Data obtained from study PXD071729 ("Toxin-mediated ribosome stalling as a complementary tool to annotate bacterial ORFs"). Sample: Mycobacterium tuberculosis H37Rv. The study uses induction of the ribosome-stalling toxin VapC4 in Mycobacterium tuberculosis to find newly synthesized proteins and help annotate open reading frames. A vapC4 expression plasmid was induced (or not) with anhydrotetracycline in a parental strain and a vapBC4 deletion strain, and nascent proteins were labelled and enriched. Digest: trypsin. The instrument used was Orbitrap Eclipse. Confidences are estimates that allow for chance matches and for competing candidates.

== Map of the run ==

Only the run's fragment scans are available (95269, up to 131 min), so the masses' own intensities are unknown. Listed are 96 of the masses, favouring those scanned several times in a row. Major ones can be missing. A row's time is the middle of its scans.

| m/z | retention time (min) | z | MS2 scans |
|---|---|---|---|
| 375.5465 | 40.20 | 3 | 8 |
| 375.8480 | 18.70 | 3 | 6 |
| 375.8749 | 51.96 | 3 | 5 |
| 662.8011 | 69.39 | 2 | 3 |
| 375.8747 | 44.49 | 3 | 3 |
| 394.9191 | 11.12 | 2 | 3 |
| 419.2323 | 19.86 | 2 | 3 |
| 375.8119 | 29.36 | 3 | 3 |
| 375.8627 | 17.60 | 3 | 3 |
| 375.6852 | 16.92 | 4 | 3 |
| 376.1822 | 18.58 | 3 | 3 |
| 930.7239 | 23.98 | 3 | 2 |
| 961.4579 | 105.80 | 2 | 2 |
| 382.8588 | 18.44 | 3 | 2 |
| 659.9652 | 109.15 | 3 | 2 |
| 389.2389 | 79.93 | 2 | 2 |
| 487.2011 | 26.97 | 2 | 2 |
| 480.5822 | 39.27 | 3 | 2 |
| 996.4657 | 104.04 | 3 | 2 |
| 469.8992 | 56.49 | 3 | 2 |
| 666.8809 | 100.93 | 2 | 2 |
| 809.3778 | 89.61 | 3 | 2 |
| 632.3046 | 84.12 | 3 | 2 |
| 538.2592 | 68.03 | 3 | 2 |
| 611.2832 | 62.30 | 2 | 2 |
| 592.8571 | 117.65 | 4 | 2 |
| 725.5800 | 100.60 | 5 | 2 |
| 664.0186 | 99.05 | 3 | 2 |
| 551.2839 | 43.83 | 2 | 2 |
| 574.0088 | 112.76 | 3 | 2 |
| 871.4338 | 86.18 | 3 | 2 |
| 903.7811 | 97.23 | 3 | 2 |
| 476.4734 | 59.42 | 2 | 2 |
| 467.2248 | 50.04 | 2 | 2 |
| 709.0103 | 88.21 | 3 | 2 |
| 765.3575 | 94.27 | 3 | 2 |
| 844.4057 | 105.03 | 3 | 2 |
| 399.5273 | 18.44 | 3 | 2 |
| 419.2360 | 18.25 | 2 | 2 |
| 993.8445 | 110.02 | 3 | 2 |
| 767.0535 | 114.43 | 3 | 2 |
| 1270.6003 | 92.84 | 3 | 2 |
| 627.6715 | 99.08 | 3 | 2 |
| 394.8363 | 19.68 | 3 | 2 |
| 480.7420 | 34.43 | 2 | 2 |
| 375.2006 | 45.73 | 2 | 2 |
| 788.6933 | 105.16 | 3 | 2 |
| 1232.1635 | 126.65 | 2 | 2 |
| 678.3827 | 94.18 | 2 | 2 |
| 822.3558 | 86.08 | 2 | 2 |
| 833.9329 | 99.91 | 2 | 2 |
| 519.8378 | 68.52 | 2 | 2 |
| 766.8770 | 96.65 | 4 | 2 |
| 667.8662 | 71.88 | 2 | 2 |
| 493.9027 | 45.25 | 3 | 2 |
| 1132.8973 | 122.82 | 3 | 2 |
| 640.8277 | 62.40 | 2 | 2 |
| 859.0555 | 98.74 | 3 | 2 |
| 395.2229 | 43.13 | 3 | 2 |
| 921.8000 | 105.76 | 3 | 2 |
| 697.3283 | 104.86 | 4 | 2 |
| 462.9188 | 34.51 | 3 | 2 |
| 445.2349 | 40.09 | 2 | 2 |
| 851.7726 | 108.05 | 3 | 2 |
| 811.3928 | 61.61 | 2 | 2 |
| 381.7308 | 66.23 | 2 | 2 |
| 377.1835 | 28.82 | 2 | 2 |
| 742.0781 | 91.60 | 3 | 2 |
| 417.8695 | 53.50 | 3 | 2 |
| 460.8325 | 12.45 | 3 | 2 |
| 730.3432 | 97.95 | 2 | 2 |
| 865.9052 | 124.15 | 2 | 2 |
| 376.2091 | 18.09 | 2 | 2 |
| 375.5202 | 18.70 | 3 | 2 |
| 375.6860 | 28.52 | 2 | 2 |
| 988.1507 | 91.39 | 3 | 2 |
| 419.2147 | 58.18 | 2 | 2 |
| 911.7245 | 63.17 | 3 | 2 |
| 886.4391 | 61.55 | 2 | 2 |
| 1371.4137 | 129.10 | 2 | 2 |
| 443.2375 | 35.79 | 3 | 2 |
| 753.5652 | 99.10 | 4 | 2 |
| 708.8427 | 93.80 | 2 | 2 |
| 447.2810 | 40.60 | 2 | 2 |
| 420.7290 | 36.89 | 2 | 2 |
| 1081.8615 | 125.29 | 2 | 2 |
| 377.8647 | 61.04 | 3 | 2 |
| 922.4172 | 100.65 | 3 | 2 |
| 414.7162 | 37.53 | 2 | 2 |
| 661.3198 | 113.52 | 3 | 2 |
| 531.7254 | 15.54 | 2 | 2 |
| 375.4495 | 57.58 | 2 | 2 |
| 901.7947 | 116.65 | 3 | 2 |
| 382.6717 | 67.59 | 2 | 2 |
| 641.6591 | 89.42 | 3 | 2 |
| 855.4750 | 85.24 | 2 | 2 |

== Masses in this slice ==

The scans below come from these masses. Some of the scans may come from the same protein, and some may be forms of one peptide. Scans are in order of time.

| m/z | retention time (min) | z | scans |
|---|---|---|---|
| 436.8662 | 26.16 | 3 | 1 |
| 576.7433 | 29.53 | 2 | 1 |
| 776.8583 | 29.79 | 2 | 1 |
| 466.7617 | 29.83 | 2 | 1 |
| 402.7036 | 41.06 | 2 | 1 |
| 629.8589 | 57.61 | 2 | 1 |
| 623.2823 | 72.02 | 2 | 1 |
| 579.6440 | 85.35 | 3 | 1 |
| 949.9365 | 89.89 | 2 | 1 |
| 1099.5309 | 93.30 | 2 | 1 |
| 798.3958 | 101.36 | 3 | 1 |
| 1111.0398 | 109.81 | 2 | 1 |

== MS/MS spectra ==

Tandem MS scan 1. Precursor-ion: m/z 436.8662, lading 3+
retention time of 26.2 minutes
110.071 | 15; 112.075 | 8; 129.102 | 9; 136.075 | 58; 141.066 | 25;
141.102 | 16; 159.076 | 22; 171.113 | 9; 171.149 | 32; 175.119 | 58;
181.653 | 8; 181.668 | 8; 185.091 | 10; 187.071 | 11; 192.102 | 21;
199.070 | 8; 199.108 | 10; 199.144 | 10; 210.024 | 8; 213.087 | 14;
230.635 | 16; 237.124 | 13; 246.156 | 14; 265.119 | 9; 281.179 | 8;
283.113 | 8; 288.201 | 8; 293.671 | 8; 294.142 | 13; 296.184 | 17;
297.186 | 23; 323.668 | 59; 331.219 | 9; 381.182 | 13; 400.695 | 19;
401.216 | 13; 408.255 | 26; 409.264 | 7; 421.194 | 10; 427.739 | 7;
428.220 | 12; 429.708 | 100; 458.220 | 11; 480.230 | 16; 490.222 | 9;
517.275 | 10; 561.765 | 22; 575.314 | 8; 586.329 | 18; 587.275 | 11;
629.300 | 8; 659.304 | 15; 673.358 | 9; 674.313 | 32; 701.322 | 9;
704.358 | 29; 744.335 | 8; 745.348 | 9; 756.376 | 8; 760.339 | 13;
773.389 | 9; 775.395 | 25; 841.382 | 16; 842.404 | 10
Matched peaks: 175.119 (y1); 331.219 (y2); 230.635 (y3²⁺); 323.668 (y5²⁺); 381.182 (y6²⁺); 429.708 (y7²⁺); 480.230 (y8²⁺); 561.765 (y9²⁺); 187.071 (b2); 629.300 (y5-NH3); 744.335 (y6-NH3); 841.382 (y7-NH3); 421.194 (y7-NH3²⁺); 159.076 (a2); 136.075 (Y immonium)
Best match: GEYTPDGEERR
ID confidence: almost certain
Source protein: Neutral ceramidase (Rv0669c, O06769)

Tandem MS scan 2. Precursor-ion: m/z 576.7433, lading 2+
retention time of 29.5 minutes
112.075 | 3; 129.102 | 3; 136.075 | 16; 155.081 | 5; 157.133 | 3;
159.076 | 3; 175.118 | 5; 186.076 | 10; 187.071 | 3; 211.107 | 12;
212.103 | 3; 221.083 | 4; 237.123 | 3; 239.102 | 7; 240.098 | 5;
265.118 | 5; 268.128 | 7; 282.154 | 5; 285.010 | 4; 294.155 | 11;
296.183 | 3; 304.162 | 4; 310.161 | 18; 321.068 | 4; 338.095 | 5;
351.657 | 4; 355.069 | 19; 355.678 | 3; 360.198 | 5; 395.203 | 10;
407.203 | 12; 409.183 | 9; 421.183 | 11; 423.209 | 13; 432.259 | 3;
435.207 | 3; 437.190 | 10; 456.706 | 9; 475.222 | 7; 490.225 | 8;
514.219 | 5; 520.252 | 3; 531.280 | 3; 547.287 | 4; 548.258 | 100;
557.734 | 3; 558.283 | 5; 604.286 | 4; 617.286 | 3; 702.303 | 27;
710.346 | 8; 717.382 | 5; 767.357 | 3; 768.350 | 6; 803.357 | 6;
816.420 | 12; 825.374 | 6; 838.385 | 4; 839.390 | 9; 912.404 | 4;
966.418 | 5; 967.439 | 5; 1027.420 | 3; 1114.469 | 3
Against scan 1, this peptide measures about 156.10 Da lighter. Shared peaks include scan 1's b2 and y1. Moved by the same mass, divided by the ion's charge: scan 1's y7²⁺ to 351.657 (y6²⁺ here).
Matched peaks: 175.118 (y1); 304.162 (y2); 490.225 (y4); 702.303 (y6); 351.657 (y6²⁺); 803.357 (y7); 966.418 (y8); 187.071 (b2); 159.076 (a2); 136.075 (Y immonium)
Best match: GEYTPDGEER
ID confidence: almost certain
Source protein: Neutral ceramidase (Rv0669c, O06769)
Probably co-isolated: QEIENSDSDYDREK (3+), giving 432.259 (y3); 547.287 (y4); 710.346 (y5); 825.374 (y6); 912.404 (y7); 1114.469 (y9)

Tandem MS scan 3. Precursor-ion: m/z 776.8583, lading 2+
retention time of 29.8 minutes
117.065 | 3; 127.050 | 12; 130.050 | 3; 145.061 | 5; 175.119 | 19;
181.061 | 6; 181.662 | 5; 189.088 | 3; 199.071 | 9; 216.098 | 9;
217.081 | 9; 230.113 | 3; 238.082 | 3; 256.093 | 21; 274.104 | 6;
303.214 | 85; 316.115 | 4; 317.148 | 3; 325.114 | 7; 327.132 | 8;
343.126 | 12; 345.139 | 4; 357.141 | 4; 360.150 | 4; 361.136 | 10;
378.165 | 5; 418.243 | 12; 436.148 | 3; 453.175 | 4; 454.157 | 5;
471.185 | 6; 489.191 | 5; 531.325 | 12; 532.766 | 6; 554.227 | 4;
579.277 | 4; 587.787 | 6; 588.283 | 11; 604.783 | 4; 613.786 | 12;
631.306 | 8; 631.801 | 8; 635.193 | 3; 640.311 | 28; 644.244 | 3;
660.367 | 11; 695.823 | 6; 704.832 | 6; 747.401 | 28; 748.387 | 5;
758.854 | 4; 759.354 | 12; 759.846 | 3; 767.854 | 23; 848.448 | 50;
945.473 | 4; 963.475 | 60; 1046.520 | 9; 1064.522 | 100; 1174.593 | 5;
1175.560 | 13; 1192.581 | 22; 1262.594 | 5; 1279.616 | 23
Matched peaks: 175.119 (y1); 303.214 (y2); 418.243 (y3); 531.325 (y4); 660.367 (y5); 747.401 (y6); 848.448 (y7); 963.475 (y8); 1064.522 (y9); 532.766 (y9²⁺); 1192.581 (y10); 1279.616 (y11); 640.311 (y11²⁺); 704.832 (y12²⁺); 145.061 (b2); 274.104 (b3); 361.136 (b4); 489.191 (b5); 945.473 (y8-H2O); 1046.520 (y9-H2O); 1175.560 (y10-NH3); 587.787 (y10-H2O²⁺); 588.283 (y10-NH3²⁺); 1262.594 (y11-NH3); 631.306 (y11-H2O²⁺); 631.801 (y11-NH3²⁺); 695.823 (y12-H2O²⁺); 127.050 (b2-H2O); 256.093 (b3-H2O); 343.126 (b4-H2O); 471.185 (b5-H2O); 117.065 (a2); 767.854 (precursor-H2O²⁺); 189.088 (internal-TS); 199.071 (internal-SE-H2O); 216.098 (internal-SQ); 217.081 (internal-SE); 230.113 (internal-QT); 317.148 (internal-SQT); 327.132 (internal-ESQ-H2O); 345.139 (internal-ESQ)
Best match: GSESQTDTSELDKR
ID confidence: almost certain
Source protein: Uncharacterized oxidoreductase Rv1543 (Rv1543, P9WGS1)

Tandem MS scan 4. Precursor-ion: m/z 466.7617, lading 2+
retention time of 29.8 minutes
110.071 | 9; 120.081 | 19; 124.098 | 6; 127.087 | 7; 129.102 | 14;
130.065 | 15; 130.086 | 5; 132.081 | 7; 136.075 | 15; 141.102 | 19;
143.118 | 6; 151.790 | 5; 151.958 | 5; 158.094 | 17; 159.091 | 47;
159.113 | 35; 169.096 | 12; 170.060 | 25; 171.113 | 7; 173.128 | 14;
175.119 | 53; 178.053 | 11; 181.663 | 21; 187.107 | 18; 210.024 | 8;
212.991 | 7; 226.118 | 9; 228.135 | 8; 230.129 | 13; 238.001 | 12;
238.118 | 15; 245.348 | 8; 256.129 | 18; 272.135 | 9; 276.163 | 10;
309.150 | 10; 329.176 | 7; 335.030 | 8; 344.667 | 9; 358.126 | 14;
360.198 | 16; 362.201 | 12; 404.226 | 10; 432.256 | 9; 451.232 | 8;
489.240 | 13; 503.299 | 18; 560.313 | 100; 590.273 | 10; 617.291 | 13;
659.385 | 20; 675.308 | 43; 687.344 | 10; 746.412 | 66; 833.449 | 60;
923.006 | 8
Matched peaks: 175.119 (y1); 276.163 (y2); 404.226 (y3); 503.299 (y4); 560.313 (y5); 659.385 (y6); 746.412 (y7); 833.449 (y8); 187.107 (b2); 158.094 (y1-NH3); 169.096 (b2-H2O); 256.129 (b3-H2O); 159.113 (a2); 228.135 (internal-VQ)
Best match: VSSVGVQTR
ID confidence: almost certain
Source protein: Uncharacterized oxidoreductase Rv1543 (Rv1543, P9WGS1)

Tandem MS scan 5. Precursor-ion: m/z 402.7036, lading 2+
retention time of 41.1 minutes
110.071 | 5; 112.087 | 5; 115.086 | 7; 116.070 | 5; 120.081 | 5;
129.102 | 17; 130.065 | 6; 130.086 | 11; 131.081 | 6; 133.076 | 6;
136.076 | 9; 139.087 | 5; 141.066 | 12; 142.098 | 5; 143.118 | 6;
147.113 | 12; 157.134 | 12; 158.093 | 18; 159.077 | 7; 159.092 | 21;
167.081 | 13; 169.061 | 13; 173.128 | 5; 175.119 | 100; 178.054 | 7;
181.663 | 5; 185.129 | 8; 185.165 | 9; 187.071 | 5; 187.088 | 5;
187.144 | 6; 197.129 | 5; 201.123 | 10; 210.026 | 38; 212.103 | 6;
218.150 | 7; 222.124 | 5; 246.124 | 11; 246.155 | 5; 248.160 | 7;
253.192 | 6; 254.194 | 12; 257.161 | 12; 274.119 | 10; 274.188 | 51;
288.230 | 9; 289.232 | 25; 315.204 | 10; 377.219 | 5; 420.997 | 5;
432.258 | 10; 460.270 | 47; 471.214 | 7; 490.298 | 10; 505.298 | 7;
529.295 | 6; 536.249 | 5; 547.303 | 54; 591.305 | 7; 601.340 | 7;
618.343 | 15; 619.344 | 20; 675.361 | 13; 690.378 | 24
Matched peaks: 175.119 (y1); 274.188 (y2); 460.270 (y3); 547.303 (y4); 618.343 (y5); 675.361 (y6); 187.071 (b2); 158.093 (y1-NH3); 257.161 (y2-NH3); 529.295 (y4-H2O); 169.061 (b2-H2O); 159.077 (a2); 246.124 (internal-SW-CO); 274.119 (internal-SW); 112.087 (R-NH3 immonium); 159.092 (W immonium)
Best match: EGASWVR
ID confidence: almost certain
Source protein: Neutral ceramidase (Rv0669c, O06769)

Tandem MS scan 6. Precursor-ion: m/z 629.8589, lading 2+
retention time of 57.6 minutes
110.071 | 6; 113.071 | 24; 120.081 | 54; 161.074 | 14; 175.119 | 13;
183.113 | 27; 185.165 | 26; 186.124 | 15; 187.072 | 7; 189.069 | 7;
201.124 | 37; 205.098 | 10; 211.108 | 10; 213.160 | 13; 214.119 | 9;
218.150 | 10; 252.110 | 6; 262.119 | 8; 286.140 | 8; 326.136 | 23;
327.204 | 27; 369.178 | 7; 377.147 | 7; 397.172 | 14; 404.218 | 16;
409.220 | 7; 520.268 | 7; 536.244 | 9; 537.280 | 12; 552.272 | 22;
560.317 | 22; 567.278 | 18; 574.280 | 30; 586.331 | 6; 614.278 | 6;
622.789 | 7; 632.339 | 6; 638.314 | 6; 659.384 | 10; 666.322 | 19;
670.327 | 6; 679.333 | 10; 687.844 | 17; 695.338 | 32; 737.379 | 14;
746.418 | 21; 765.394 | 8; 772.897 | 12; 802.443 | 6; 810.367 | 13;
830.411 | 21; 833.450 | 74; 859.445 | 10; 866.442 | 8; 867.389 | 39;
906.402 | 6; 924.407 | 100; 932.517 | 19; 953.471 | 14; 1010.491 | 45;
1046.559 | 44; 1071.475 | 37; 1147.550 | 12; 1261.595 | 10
Relative to scan 4, this peptide measures about 326.19 Da heavier. The peaks in common include scan 4's y1, y5, y6, y7 and y8.
Matched peaks: 175.119 (y1); 560.317 (y5); 659.384 (y6); 746.418 (y7); 833.450 (y8); 932.517 (y9); 1046.559 (y10); 213.160 (b2); 327.204 (b3); 185.165 (a2)
Best match: IVNVSSVGVQTR
ID confidence: almost certain
Source protein: Uncharacterized oxidoreductase Rv1543 (Rv1543, P9WGS1)

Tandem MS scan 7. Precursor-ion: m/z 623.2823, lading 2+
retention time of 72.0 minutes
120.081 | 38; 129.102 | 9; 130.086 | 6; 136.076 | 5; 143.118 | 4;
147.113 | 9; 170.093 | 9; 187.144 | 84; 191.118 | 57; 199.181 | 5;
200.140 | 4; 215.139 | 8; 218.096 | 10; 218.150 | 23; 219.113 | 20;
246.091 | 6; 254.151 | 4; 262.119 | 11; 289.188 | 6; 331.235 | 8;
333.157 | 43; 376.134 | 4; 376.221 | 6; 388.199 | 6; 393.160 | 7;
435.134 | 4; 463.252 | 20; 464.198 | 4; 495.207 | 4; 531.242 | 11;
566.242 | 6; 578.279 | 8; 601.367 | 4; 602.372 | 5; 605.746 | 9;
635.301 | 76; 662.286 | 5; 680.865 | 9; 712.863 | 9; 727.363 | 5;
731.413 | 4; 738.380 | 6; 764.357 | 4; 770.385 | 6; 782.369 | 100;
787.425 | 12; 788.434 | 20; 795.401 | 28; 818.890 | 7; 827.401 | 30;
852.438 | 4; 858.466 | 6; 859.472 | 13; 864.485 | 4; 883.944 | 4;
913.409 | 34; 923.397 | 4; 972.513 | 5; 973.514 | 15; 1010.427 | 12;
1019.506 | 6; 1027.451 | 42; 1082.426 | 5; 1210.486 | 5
Matched peaks: 147.113 (y1); 218.150 (y2); 289.188 (y3); 376.221 (y4); 463.252 (y5); 578.279 (y6); 635.301 (y7); 782.369 (y8); 913.409 (y9); 1027.451 (y10); 219.113 (b2); 333.157 (b3); 464.198 (b4); 129.102 (y1-H2O); 130.086 (y1-NH3); 200.140 (y2-H2O); 764.357 (y8-H2O); 1010.427 (y10-NH3); 1082.426 (b11-NH3); 191.118 (a2); 218.096 (internal-NM-CO); 246.091 (internal-NM); 262.119 (internal-FN); 393.160 (internal-FNM); 120.081 (F immonium)
Best match: AFNMFGDSSAAK
ID confidence: almost certain
Source protein: Uncharacterized oxidoreductase Rv1543 (Rv1543, P9WGS1)

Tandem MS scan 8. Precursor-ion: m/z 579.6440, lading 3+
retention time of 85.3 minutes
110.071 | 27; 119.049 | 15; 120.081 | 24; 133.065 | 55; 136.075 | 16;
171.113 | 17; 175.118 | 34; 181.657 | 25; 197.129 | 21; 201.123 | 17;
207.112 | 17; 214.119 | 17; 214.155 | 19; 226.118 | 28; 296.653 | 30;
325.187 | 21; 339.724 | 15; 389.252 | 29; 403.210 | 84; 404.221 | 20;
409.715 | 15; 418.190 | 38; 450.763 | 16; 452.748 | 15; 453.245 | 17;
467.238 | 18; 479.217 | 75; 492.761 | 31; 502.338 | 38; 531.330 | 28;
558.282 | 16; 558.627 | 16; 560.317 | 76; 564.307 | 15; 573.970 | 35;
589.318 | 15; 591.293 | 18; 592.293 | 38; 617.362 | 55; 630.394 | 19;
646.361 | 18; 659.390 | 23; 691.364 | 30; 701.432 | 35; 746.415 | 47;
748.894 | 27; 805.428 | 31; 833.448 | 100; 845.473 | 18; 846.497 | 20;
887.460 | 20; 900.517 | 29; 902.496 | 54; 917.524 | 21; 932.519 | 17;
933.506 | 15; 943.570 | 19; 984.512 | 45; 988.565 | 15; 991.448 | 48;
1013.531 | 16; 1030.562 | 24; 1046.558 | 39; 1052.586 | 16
Relative to scan 6, the neutral mass is about 478.21 Da heavier. Shared peaks include that scan's y1, y5, y6, y7, y8, y9 and y10. Shifted by that mass: that scan's b2 to 691.364 (b6 here).
Matched peaks: 175.118 (y1); 404.221 (y3); 560.317 (y5); 659.390 (y6); 746.415 (y7); 833.448 (y8); 932.519 (y9); 1046.558 (y10); 479.217 (b4); 592.293 (b5); 296.653 (b5²⁺); 691.364 (b6); 403.210 (b7²⁺); 452.748 (b8²⁺); 589.318 (b11²⁺); 564.307 (y11-H2O²⁺); 887.460 (b8-NH3); 573.970 (precursor-NH3³⁺); 214.119 (internal-VN); 110.071 (H immonium); 120.081 (F immonium)
Best match: HFGHIVNVSSVGVQTR
ID confidence: almost certain
Source protein: Uncharacterized oxidoreductase Rv1543 (Rv1543, P9WGS1)
Probably co-isolated: QLTEHVQGDIDLITR (3+), giving 389.252 (y3); 502.338 (y4); 617.362 (y5); 845.473 (y7); 902.496 (y8)

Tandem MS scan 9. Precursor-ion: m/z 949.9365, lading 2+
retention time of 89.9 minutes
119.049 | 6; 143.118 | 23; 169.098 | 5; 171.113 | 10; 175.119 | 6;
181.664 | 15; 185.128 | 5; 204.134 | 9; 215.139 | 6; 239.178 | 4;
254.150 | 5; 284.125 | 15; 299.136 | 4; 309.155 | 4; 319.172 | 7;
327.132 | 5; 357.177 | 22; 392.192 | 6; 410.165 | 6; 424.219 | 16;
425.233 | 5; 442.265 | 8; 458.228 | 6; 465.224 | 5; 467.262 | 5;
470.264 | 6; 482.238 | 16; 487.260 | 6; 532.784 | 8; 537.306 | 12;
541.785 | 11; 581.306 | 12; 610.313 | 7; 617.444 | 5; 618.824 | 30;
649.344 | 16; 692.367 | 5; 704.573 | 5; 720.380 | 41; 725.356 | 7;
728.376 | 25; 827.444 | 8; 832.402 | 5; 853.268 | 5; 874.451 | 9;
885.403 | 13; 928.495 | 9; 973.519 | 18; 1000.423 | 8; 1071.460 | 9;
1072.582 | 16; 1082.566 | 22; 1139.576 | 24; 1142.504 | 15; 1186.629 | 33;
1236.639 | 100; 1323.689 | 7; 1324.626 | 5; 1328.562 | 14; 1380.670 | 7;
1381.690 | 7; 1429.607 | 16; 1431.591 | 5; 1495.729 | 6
Matched peaks: 204.134 (y2); 424.219 (y4); 537.306 (y5); 885.403 (y8); 1000.423 (y9); 1071.460 (y10); 1142.504 (y11); 1328.562 (y13); 1429.607 (y14); 171.113 (b2); 357.177 (b4); 470.264 (b5); 143.118 (a2); 442.265 (a5)
Best match: GIADITGEAADC[Carbamidomethyl]GMLGYGK
ID confidence: almost certain
Source protein: Neutral ceramidase (Rv0669c, O06769)
Probably co-isolated: ALAAGQHAPGVVNPADGSPGPGTVFVYSGR (3+), giving 175.119 (y1); 185.128 (b2); 319.172 (y3); 482.238 (y4); 581.306 (y5); 649.344 (b7); 720.380 (b8); 728.376 (y6); 827.444 (y7); 874.451 (b10); 928.495 (y8); 973.519 (b11); 1082.566 (y10); 1186.629 (b13); 1236.639 (y12)

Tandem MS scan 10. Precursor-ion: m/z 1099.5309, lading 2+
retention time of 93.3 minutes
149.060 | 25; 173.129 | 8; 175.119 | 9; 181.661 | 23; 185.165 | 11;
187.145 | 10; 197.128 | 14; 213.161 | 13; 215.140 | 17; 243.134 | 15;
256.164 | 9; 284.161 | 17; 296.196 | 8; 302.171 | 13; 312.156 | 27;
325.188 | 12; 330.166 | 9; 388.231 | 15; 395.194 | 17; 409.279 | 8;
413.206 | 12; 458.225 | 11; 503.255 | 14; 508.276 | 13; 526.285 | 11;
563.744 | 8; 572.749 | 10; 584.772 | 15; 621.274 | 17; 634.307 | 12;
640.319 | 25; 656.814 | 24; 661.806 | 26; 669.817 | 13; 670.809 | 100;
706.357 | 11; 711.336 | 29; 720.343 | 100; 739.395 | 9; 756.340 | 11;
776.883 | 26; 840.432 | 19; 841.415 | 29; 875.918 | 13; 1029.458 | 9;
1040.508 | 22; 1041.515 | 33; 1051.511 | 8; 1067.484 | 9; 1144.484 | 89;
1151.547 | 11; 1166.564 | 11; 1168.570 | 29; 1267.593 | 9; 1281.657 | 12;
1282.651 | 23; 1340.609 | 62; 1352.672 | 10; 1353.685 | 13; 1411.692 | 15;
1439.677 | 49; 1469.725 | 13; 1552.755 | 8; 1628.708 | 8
Matched peaks: 175.119 (y1); 388.231 (y3); 503.255 (y4); 640.319 (y5); 739.395 (y6); 840.432 (y7); 1040.508 (y9); 1168.570 (y10); 1281.657 (y11); 1352.672 (y12); 256.164 (b3); 458.225 (b5); 1151.547 (y10-NH3); 1340.609 (b13-H2O); 312.156 (internal-ETV-H2O); 330.166 (internal-ETV); 1353.685 (y12+i)
Best match: AALDSLC[Carbamidomethyl]DALQAETVHDNVR
ID confidence: almost certain
Source protein: Uncharacterized oxidoreductase Rv1543 (Rv1543, P9WGS1)

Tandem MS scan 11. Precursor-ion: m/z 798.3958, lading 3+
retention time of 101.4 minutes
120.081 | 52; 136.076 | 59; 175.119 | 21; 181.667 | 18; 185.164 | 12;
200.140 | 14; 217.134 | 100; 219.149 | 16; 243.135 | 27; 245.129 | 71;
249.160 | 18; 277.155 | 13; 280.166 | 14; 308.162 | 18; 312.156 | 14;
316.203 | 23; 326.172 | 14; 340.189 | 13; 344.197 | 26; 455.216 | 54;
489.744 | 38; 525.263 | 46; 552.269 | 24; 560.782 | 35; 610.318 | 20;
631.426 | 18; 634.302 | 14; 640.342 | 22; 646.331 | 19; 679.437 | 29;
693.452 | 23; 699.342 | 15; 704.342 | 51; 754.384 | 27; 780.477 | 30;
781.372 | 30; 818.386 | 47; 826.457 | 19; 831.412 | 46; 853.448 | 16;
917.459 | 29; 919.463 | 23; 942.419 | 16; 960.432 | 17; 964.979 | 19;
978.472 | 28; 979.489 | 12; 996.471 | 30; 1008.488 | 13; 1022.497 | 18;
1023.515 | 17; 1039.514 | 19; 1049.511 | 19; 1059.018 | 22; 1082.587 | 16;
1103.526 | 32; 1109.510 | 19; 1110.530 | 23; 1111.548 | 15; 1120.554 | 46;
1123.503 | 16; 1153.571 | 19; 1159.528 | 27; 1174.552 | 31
Matched peaks: 175.119 (y1); 704.342 (y6); 818.386 (y7); 917.459 (y8); 1103.526 (y10); 552.269 (y10²⁺); 1174.552 (y11); 646.331 (b6); 831.412 (b8); 978.472 (b9); 489.744 (b9²⁺); 1049.511 (b10); 525.263 (b10²⁺); 1120.554 (b11); 560.782 (b11²⁺); 610.318 (b12²⁺); 640.342 (y6-CH4SO); 754.384 (y7-CH4SO); 853.448 (y8-CH4SO); 1039.514 (y10-CH4SO); 699.342 (y14-H2O²⁺); 1110.530 (y22-NH3²⁺); 120.081 (F immonium)
Best match: RASSPFGQFAAVADAVNPAVM[Oxidation]DR
ID confidence: almost certain
Source protein: Uncharacterized oxidoreductase Rv1543 (Rv1543, P9WGS1)
Probably co-isolated: FVDPVDGETYLYSQFETADAK (3+), giving 634.302 (y6); 781.372 (y7); 960.432 (b9); 996.471 (y9); 1123.503 (b10); 1159.528 (y10)

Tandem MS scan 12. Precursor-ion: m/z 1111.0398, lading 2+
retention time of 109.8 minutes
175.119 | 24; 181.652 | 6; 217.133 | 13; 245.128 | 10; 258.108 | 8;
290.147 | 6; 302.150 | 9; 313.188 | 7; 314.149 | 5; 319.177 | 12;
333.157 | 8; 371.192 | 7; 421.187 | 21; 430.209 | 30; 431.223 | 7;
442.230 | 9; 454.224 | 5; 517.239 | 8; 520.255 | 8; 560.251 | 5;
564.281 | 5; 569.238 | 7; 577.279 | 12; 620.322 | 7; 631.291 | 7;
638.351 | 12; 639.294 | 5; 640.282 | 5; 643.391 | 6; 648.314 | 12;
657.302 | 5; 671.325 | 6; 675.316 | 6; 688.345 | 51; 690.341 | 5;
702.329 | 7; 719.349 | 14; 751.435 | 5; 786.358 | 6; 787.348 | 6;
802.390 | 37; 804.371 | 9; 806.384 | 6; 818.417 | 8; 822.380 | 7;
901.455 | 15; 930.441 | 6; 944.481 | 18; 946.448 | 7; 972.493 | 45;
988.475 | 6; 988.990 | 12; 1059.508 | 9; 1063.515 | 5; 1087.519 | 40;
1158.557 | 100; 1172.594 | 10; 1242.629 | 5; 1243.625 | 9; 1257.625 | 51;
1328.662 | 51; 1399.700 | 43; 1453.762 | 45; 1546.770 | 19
Matched peaks: 175.119 (y1); 290.147 (y2); 421.187 (y3); 520.255 (y4); 688.345 (y6); 802.390 (y7); 901.455 (y8); 972.493 (y9); 1087.519 (y10); 1158.557 (y11); 1257.625 (y12); 1328.662 (y13); 1399.700 (y14); 1546.770 (y15); 675.316 (b7); 822.380 (b8); 1063.515 (b11); 657.302 (b7-H2O); 804.371 (b8-H2O); 946.448 (b10-H2O); 217.133 (internal-PF-CO); 245.128 (internal-PF); 258.108 (internal-ADA); 302.150 (internal-PFG); 313.188 (internal-AAVA); 333.157 (internal-FGQ); 430.209 (internal-PFGQ); 577.279 (internal-PFGQF); 648.314 (internal-PFGQFA)
Best match: ASSPFGQFAAVADAVNPAVMDR
ID confidence: almost certain
Source protein: Uncharacterized oxidoreductase Rv1543 (Rv1543, P9WGS1)

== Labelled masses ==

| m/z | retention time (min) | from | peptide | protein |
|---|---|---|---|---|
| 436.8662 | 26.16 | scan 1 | GEYTPDGEERR | Rv0669c |
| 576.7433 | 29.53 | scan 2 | GEYTPDGEER | Rv0669c |
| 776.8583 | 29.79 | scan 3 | GSESQTDTSELDKR | Rv1543 |
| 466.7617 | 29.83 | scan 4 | VSSVGVQTR | Rv1543 |
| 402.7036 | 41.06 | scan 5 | EGASWVR | Rv0669c |
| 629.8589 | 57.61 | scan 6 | IVNVSSVGVQTR | Rv1543 |
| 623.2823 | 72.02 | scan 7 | AFNMFGDSSAAK | Rv1543 |
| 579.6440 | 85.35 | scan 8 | HFGHIVNVSSVGVQTR | Rv1543 |
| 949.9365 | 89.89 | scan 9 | GIADITGEAADC[Carbamidomethyl]GMLGYGK | Rv0669c |
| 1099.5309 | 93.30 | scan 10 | AALDSLC[Carbamidomethyl]DALQAETVHDNVR | Rv1543 |
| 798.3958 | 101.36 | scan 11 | RASSPFGQFAAVADAVNPAVM[Oxidation]DR | Rv1543 |
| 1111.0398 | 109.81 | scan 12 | ASSPFGQFAAVADAVNPAVMDR | Rv1543 |

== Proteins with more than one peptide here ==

- Scans 1, 2, 5 and 9: 4 peptides of Neutral ceramidase (Rv0669c, O06769). These scans cover residues 7-25, 317-327 and 565-571 of its 637 residues.
- Scans 3, 4, 6, 7, 8, 10, 11 and 12: 8 peptides of Uncharacterized oxidoreductase Rv1543 (Rv1543, P9WGS1). These scans cover residues 185-200, 212-231, 276-298 and 303-328 of its 341 residues.